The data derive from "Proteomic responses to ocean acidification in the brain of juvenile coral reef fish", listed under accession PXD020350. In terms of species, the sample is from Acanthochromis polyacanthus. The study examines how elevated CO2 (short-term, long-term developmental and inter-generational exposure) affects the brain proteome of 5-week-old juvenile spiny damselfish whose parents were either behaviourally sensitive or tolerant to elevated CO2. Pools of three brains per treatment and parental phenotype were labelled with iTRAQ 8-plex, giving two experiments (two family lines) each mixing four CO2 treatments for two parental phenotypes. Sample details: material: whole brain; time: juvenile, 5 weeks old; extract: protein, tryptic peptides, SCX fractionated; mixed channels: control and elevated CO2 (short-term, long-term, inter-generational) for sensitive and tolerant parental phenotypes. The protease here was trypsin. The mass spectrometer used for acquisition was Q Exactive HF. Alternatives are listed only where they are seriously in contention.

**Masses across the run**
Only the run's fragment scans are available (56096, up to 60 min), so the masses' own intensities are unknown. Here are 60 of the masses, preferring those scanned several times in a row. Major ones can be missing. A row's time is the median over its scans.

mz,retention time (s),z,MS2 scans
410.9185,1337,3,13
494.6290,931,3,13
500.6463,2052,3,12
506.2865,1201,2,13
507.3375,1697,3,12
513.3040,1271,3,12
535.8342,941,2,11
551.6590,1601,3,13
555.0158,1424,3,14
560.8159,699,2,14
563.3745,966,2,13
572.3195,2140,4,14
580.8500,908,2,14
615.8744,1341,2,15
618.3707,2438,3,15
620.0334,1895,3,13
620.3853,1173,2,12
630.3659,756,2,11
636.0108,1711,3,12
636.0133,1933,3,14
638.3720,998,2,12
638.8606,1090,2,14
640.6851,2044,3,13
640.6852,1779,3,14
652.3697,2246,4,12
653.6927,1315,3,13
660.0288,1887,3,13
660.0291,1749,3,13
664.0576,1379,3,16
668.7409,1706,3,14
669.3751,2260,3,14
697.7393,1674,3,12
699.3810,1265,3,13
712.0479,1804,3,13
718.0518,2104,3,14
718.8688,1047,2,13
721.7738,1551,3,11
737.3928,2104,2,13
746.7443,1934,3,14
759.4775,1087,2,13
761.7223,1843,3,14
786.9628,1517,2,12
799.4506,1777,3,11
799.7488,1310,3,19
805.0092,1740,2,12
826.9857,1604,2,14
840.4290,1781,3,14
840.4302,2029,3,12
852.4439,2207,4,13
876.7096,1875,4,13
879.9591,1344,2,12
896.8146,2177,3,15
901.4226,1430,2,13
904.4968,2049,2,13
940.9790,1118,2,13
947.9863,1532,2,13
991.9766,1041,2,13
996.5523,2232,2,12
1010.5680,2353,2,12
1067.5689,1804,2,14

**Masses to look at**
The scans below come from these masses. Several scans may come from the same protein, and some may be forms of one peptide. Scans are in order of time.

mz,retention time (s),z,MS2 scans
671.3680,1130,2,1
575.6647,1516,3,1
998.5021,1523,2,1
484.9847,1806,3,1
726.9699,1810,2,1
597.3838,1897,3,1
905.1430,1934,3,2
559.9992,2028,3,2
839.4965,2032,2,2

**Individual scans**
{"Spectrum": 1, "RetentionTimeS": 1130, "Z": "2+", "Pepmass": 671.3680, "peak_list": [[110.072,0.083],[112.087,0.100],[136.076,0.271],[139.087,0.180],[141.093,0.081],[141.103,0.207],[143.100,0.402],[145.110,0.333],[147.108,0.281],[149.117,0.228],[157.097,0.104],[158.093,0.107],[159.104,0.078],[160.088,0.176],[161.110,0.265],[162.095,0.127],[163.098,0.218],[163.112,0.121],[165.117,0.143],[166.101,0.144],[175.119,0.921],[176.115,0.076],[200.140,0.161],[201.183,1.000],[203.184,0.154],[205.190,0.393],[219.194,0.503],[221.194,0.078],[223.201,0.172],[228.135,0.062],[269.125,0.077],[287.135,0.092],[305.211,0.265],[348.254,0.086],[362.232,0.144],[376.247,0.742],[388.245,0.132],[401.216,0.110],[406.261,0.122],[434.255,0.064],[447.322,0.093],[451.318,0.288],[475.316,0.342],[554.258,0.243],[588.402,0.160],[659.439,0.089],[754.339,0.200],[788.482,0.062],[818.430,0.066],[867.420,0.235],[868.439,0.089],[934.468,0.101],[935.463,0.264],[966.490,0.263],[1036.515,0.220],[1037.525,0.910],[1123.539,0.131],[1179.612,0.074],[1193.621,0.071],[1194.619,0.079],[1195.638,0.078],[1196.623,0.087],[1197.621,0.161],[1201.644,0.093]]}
Call: (itraq8)-AVIAESYER
Probability: 99%
From: Cytoplasmic aconitate hydratase (A0A3Q1G6C3)
Fragment assignments: [(175.119, "y1"), (554.258, "y4"), (754.339, "y6"), (867.420, "y7"), (966.490, "y8"), (376.247, "b1"), (475.316, "b2"), (588.402, "b3"), (659.439, "b4"), (788.482, "b5"), (158.093, "y1-NH3"), (287.135, "y2-NH3"), (348.254, "a1"), (447.322, "a2"), (112.087, "immonium R-NH3"), (136.076, "immonium Y"), (305.211, "whole tag")]

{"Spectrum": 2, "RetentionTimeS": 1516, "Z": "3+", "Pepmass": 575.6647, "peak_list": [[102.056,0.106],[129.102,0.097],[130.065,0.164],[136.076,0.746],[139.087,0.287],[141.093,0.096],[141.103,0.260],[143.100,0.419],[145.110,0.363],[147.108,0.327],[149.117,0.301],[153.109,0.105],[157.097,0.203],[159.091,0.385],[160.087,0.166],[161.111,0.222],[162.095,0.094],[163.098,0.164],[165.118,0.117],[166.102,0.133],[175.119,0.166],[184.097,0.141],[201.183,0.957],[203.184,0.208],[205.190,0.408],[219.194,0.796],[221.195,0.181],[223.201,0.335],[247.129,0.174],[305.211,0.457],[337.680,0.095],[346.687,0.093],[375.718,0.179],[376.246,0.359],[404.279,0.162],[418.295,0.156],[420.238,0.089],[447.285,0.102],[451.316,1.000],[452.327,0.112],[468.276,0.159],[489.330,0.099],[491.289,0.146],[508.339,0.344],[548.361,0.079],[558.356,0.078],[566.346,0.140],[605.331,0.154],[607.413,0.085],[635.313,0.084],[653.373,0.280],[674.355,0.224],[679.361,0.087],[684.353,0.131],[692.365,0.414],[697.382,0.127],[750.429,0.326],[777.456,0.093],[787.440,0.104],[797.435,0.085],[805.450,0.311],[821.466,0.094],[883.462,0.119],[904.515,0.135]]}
Call: (itraq8)-WNSLVAPSDK(itraq8)
Probability: 99%
From: Cytoplasmic aconitate hydratase (A0A3Q1G6C3)
Fragment assignments: [(451.316, "y1"), (566.346, "y2"), (653.373, "y3"), (750.429, "y4"), (375.718, "y4²⁺"), (821.466, "y5"), (491.289, "b1"), (605.331, "b2"), (692.365, "b3"), (805.450, "b4"), (904.515, "b5"), (674.355, "b3-H2O"), (787.440, "b4-H2O"), (777.456, "a4"), (159.091, "immonium W"), (305.211, "whole tag")]

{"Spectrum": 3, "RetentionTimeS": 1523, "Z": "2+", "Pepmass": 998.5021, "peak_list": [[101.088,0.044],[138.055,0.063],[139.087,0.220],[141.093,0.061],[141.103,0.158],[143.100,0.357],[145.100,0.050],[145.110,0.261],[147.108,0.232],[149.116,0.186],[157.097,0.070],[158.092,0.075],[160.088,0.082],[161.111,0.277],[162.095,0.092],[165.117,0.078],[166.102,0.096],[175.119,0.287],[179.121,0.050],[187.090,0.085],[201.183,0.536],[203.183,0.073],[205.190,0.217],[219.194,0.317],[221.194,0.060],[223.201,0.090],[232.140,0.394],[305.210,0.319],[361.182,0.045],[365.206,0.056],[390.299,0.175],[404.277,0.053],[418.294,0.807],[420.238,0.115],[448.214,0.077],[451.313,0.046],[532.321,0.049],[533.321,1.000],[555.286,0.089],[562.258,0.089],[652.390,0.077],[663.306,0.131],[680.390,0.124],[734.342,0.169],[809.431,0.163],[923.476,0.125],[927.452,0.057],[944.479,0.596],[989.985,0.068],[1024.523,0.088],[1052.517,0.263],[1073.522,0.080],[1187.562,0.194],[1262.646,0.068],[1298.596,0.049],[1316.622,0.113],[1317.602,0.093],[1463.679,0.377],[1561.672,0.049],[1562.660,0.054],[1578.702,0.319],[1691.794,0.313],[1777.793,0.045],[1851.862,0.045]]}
Call: (itraq8)-IDFENEPIATNSEGR
Probability: 99%
From: Cytoplasmic aconitate hydratase (A0A3Q1G6C3)
Fragment assignments: [(175.119, "y1"), (232.140, "y2"), (361.182, "y3"), (448.214, "y4"), (562.258, "y5"), (663.306, "y6"), (734.342, "y7"), (944.479, "y9"), (1073.522, "y10"), (1187.562, "y11"), (1463.679, "y13"), (1578.702, "y14"), (418.294, "b1"), (533.321, "b2"), (680.390, "b3"), (809.431, "b4"), (923.476, "b5"), (1052.517, "b6"), (1262.646, "b8"), (158.092, "y1-NH3"), (927.452, "y9-NH3"), (1298.596, "y12-H2O"), (1561.672, "y14-NH3"), (390.299, "a1"), (652.390, "a3"), (1024.523, "a6"), (989.985, "prec-NH3²⁺"), (305.210, "whole tag")]

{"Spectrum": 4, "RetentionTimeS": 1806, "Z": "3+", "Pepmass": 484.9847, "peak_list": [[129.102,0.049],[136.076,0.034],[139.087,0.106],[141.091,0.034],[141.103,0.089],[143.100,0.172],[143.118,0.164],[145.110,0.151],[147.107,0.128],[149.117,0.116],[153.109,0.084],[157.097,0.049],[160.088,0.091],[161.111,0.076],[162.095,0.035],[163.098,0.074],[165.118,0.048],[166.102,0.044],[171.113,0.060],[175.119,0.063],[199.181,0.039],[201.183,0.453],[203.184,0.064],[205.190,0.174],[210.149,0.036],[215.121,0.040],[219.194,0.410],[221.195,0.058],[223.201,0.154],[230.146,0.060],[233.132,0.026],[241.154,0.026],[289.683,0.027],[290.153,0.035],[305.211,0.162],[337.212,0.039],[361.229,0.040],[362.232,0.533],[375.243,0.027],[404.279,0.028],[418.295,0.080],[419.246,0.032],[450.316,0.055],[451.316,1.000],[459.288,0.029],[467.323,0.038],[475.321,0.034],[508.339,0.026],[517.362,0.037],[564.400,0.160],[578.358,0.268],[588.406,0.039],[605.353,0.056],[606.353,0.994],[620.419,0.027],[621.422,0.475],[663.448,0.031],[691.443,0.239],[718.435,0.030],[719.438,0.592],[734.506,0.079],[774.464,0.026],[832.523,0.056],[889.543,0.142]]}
Call: (itraq8)-GPFLLGIK(itraq8)
Probability: 99%
From: Cytoplasmic aconitate hydratase (A0A3Q1G6C3)
Fragment assignments: [(451.316, "y1"), (564.400, "y2"), (621.422, "y3"), (734.506, "y4"), (362.232, "b1"), (459.288, "b2"), (606.353, "b3"), (719.438, "b4"), (832.523, "b5"), (889.543, "b6"), (578.358, "a3"), (691.443, "a4"), (143.118, "internal LG-CO"), (171.113, "internal LG"), (305.211, "whole tag")]

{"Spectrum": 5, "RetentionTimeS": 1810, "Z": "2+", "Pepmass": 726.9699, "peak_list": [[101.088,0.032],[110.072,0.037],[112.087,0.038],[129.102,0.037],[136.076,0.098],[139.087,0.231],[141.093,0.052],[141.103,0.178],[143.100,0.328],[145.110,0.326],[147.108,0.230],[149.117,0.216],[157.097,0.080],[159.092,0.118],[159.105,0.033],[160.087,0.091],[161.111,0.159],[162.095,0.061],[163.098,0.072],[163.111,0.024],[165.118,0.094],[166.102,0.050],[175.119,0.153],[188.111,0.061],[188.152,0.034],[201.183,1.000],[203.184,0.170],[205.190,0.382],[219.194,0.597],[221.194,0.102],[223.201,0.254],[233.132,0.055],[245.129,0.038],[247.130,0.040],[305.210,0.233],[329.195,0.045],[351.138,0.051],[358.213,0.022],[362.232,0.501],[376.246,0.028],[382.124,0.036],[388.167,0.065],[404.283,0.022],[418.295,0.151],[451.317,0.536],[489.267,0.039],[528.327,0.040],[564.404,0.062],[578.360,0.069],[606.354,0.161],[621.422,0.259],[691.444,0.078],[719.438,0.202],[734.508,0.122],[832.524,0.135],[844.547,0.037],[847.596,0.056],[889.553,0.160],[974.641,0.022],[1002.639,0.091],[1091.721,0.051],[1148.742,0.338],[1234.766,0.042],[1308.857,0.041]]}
Same neutral mass as scan 4, in a different charge state and at about the same time. Shared peaks include scan 4's b3, b4, b5, b6, y1, y2, y3 and y4.
Call: (itraq8)-GPFLLGIK(itraq8)
Probability: 99%
From: Cytoplasmic aconitate hydratase (A0A3Q1G6C3)
Fragment assignments: [(451.317, "y1"), (564.404, "y2"), (621.422, "y3"), (734.508, "y4"), (847.596, "y5"), (1091.721, "y7"), (362.232, "b1"), (606.354, "b3"), (719.438, "b4"), (832.524, "b5"), (889.553, "b6"), (1002.639, "b7"), (578.360, "a3"), (691.444, "a4"), (974.641, "a7"), (358.213, "internal PFL"), (305.210, "whole tag")]

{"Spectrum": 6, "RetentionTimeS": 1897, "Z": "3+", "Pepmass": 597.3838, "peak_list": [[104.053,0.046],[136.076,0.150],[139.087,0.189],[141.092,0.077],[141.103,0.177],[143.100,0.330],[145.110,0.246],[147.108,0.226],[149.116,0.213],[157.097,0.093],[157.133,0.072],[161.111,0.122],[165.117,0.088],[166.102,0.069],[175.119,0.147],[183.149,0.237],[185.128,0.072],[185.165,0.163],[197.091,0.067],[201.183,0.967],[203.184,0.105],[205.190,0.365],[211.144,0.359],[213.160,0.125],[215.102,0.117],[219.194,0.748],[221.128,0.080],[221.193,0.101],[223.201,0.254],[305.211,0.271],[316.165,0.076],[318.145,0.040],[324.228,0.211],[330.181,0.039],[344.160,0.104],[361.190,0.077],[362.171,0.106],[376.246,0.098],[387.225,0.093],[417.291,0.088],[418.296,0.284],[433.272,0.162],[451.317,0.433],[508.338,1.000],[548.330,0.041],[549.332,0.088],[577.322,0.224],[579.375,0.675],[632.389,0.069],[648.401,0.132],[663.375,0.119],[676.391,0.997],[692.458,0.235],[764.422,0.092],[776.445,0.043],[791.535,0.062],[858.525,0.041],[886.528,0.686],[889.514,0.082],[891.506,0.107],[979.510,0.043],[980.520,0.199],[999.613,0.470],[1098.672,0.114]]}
Call: (itraq8)-QSGVPLLVLAGK(itraq8)
Probability: 99%
From: Cytoplasmic aconitate hydratase (A0A3Q1G6C3)
Fragment assignments: [(451.317, "y1"), (508.338, "y2"), (579.375, "y3"), (692.458, "y4"), (433.272, "b1"), (577.322, "b3"), (676.391, "b4"), (886.528, "b6"), (999.613, "b7"), (1098.672, "b8"), (549.332, "a3"), (648.401, "a4"), (324.228, "internal PLL"), (305.211, "whole tag")]

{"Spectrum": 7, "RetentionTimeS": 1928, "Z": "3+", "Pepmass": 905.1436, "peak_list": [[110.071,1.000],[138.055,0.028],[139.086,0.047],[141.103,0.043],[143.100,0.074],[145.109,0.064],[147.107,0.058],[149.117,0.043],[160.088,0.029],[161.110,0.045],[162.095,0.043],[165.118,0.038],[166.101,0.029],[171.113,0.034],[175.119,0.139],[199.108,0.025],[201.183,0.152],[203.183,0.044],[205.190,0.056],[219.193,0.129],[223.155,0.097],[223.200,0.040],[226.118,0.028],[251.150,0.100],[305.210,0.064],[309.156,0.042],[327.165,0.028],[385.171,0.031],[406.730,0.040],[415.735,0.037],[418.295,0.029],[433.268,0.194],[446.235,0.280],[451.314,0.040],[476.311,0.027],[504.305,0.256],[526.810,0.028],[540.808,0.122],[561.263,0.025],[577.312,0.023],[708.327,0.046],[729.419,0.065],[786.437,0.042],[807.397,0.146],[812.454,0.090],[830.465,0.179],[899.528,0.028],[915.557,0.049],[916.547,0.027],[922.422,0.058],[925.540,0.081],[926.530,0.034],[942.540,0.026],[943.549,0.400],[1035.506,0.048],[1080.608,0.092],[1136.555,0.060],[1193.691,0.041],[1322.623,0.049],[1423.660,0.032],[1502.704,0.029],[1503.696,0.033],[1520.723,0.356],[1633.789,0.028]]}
Call: (itraq8)-QAPQTIHLPTGETLDVFDAAER
Probability: 99%
From: Cytoplasmic aconitate hydratase (A0A3Q1G6C3)
Fragment assignments: [(175.119, "y1"), (446.235, "y4"), (561.263, "y5"), (708.327, "y6"), (807.397, "y7"), (922.422, "y8"), (1035.506, "y9"), (1136.555, "y10"), (1322.623, "y12"), (1423.660, "y13"), (1520.723, "y14"), (1633.789, "y15"), (433.268, "b1"), (504.305, "b2"), (729.419, "b4"), (830.465, "b5"), (943.549, "b6"), (1080.608, "b7"), (540.808, "b7²⁺"), (1193.691, "b8"), (1502.704, "y14-H2O"), (1503.696, "y14-NH3"), (812.454, "b5-H2O"), (925.540, "b6-H2O"), (926.530, "b6-NH3"), (476.311, "a2"), (915.557, "a6"), (171.113, "internal PT-CO"), (199.108, "internal PT"), (223.155, "internal IH-CO"), (226.118, "internal PQ"), (251.150, "internal IH"), (309.156, "internal PQT-H2O"), (327.165, "internal PQT"), (385.171, "internal PTGE"), (110.071, "immonium H"), (305.210, "whole tag")]

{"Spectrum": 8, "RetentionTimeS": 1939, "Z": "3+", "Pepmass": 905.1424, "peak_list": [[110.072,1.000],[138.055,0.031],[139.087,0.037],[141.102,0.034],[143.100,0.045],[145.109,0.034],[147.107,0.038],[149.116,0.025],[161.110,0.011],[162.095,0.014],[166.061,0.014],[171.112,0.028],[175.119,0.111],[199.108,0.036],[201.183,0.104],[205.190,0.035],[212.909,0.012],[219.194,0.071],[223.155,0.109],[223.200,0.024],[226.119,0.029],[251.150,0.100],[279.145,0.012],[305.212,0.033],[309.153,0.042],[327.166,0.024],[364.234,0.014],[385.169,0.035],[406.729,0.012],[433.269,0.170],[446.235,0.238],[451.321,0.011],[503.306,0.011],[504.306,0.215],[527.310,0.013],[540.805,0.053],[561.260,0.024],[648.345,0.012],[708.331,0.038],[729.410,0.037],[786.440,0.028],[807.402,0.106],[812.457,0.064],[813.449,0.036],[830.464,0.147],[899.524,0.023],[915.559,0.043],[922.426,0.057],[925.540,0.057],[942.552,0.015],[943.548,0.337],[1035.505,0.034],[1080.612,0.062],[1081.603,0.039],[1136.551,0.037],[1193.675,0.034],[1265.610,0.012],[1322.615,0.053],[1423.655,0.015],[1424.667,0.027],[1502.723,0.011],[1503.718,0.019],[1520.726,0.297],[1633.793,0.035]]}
Same precursor as scan 7 and at about the same time. Recurring here: scan 7's y7, y8, y9, y10, y12, y13, y14 and y15.
Call: (itraq8)-QAPQTIHLPTGETLDVFDAAER
Probability: 99%
From: Cytoplasmic aconitate hydratase (A0A3Q1G6C3)
Fragment assignments: [(175.119, "y1"), (446.235, "y4"), (561.260, "y5"), (708.331, "y6"), (807.402, "y7"), (922.426, "y8"), (1035.505, "y9"), (1136.551, "y10"), (1265.610, "y11"), (1322.615, "y12"), (1423.655, "y13"), (1520.726, "y14"), (1633.793, "y15"), (433.269, "b1"), (504.306, "b2"), (729.410, "b4"), (830.464, "b5"), (943.548, "b6"), (1080.612, "b7"), (540.805, "b7²⁺"), (1193.675, "b8"), (1502.723, "y14-H2O"), (1503.718, "y14-NH3"), (812.457, "b5-H2O"), (813.449, "b5-NH3"), (925.540, "b6-H2O"), (915.559, "a6"), (171.112, "internal PT-CO"), (199.108, "internal PT"), (223.155, "internal IH-CO"), (226.119, "internal PQ"), (251.150, "internal IH"), (309.153, "internal PQT-H2O"), (327.166, "internal PQT"), (364.234, "internal IHL"), (385.169, "internal PTGE"), (110.072, "immonium H"), (305.212, "whole tag")]

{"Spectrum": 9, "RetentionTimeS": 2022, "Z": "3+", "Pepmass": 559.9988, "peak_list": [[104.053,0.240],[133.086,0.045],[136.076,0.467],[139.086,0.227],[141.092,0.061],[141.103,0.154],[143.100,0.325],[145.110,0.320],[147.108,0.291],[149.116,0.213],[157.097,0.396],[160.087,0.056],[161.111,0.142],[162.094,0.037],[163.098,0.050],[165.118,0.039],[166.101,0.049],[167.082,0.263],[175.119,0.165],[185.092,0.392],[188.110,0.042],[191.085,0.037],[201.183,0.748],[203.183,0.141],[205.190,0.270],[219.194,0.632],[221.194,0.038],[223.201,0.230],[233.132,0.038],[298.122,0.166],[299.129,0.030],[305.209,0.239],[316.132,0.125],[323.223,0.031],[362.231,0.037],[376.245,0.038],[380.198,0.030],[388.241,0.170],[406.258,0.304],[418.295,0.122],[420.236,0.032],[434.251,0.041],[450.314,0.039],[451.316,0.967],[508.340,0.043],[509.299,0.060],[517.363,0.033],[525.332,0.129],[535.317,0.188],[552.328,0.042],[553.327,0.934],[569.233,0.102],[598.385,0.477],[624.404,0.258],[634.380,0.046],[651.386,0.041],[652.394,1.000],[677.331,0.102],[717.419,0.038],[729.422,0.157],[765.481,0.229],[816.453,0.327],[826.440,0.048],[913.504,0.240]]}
Call: (itraq8)-TFVIPSMFK(itraq8)
Probability: 99%
From: Cytoplasmic aconitate hydratase (A0A3Q1G6C3)
Fragment assignments: [(451.316, "y1"), (598.385, "y2"), (729.422, "y3"), (816.453, "y4"), (913.504, "y5"), (406.258, "b1"), (553.327, "b2"), (652.394, "b3"), (765.481, "b4"), (535.317, "b2-H2O"), (634.380, "b3-H2O"), (525.332, "a2"), (624.404, "a3"), (157.097, "internal PS-CO"), (167.082, "internal PS-H2O"), (185.092, "internal PS"), (298.122, "internal PSM-H2O"), (316.132, "internal PSM"), (104.053, "immonium M"), (305.209, "whole tag")]

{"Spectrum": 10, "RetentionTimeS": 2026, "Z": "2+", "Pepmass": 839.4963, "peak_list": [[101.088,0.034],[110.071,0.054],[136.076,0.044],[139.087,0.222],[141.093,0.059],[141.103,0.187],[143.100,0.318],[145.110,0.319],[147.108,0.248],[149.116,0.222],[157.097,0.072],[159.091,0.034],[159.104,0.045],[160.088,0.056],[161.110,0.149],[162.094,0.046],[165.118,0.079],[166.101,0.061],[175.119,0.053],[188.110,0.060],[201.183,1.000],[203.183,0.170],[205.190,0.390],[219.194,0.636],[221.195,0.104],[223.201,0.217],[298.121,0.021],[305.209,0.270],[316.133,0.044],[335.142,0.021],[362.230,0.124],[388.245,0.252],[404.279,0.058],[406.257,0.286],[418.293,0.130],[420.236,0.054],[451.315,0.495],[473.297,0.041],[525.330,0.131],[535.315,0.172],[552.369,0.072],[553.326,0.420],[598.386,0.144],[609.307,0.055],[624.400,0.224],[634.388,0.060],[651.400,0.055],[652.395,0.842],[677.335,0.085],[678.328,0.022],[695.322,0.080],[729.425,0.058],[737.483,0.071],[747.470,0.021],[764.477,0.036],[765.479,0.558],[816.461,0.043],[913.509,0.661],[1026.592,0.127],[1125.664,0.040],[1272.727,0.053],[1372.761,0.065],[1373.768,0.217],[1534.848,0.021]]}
Same neutral mass as scan 9, in a different charge state and at about the same time. Shared peaks include scan 9's b2, b3, b4, y1, y2, y3, y4 and y5.
Call: (itraq8)-TFVIPSMFK(itraq8)
Probability: 99%
From: Cytoplasmic aconitate hydratase (A0A3Q1G6C3)
Fragment assignments: [(451.315, "y1"), (598.386, "y2"), (729.425, "y3"), (816.461, "y4"), (913.509, "y5"), (1026.592, "y6"), (1125.664, "y7"), (1272.727, "y8"), (406.257, "b1"), (553.326, "b2"), (652.395, "b3"), (765.479, "b4"), (535.315, "b2-H2O"), (634.388, "b3-H2O"), (747.470, "b4-H2O"), (525.330, "a2"), (624.400, "a3"), (737.483, "a4"), (298.121, "internal PSM-H2O"), (316.133, "internal PSM"), (305.209, "whole tag")]

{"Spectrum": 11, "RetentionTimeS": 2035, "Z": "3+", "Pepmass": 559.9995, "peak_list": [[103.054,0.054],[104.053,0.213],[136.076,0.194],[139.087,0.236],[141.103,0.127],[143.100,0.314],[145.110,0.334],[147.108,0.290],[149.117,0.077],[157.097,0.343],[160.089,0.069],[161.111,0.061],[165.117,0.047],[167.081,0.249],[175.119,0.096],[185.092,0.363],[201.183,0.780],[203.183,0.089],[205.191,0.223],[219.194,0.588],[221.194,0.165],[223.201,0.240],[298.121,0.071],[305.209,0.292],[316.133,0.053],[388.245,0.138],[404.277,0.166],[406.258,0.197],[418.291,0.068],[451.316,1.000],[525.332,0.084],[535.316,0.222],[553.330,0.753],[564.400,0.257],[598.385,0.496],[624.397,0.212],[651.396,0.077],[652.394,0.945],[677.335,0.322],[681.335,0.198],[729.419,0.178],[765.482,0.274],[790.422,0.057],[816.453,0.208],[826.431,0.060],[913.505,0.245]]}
Same neutral mass as scan 10, in a different charge state and at about the same time. Shared peaks include that scan's b2, b3, b4, y1, y2, y3, y4 and y5.
Call: (itraq8)-TFVIPSMFK(itraq8)
Probability: 99%
From: Cytoplasmic aconitate hydratase (A0A3Q1G6C3)
Fragment assignments: [(451.316, "y1"), (598.385, "y2"), (729.419, "y3"), (816.453, "y4"), (913.505, "y5"), (406.258, "b1"), (553.330, "b2"), (652.394, "b3"), (765.482, "b4"), (535.316, "b2-H2O"), (525.332, "a2"), (624.397, "a3"), (157.097, "internal PS-CO"), (167.081, "internal PS-H2O"), (185.092, "internal PS"), (298.121, "internal PSM-H2O"), (316.133, "internal PSM"), (104.053, "immonium M"), (305.209, "whole tag")]

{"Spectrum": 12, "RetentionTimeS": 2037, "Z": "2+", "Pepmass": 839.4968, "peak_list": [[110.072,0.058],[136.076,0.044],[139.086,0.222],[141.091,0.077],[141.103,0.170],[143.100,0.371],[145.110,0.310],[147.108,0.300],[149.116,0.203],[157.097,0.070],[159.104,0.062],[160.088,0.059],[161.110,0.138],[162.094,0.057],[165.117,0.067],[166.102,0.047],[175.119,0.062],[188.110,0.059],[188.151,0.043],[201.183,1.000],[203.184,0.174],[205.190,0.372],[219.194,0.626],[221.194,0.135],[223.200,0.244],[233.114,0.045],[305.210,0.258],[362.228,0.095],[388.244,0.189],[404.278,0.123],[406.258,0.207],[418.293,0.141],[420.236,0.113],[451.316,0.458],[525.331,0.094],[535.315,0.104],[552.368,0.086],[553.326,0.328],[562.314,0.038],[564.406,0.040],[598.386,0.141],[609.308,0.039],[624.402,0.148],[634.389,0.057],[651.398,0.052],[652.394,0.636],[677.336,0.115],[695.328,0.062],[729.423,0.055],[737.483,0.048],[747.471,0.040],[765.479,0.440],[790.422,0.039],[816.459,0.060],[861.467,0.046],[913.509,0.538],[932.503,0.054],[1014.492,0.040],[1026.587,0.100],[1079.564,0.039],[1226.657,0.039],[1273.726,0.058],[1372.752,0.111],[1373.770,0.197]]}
The same precursor as scan 10 and at about the same time. Recurring here: scan 10's b3, b4, y1, y2, y3, y4, y5 and y6.
Call: (itraq8)-TFVIPSMFK(itraq8)
Probability: 99%
From: Cytoplasmic aconitate hydratase (A0A3Q1G6C3)
Fragment assignments: [(451.316, "y1"), (598.386, "y2"), (729.423, "y3"), (816.459, "y4"), (913.509, "y5"), (1026.587, "y6"), (406.258, "b1"), (553.326, "b2"), (652.394, "b3"), (765.479, "b4"), (535.315, "b2-H2O"), (634.389, "b3-H2O"), (747.471, "b4-H2O"), (525.331, "a2"), (624.402, "a3"), (737.483, "a4"), (305.210, "whole tag")]

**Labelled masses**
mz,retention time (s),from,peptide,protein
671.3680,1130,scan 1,(itraq8)-AVIAESYER,Cytoplasmic aconitate hydratase (A0A3Q1G6C3)
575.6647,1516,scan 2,(itraq8)-WNSLVAPSDK(itraq8),Cytoplasmic aconitate hydratase (A0A3Q1G6C3)
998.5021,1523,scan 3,(itraq8)-IDFENEPIATNSEGR,Cytoplasmic aconitate hydratase (A0A3Q1G6C3)
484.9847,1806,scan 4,(itraq8)-GPFLLGIK(itraq8),Cytoplasmic aconitate hydratase (A0A3Q1G6C3)
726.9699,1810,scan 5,(itraq8)-GPFLLGIK(itraq8),Cytoplasmic aconitate hydratase (A0A3Q1G6C3)
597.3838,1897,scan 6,(itraq8)-QSGVPLLVLAGK(itraq8),Cytoplasmic aconitate hydratase (A0A3Q1G6C3)
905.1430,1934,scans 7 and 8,(itraq8)-QAPQTIHLPTGETLDVFDAAER,Cytoplasmic aconitate hydratase (A0A3Q1G6C3)
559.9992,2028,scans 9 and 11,(itraq8)-TFVIPSMFK(itraq8),Cytoplasmic aconitate hydratase (A0A3Q1G6C3)
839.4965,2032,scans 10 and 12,(itraq8)-TFVIPSMFK(itraq8),Cytoplasmic aconitate hydratase (A0A3Q1G6C3)

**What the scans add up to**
- Scans 1, 2, 3, 4, 5, 6, 7, 8, 9, 10, 11 and 12: 7 peptides of Cytoplasmic aconitate hydratase (A0A3Q1G6C3). These scans cover residues 572-586, 606-614, 627-636, 741-762, 765-776 and 790-806 of its 894 residues.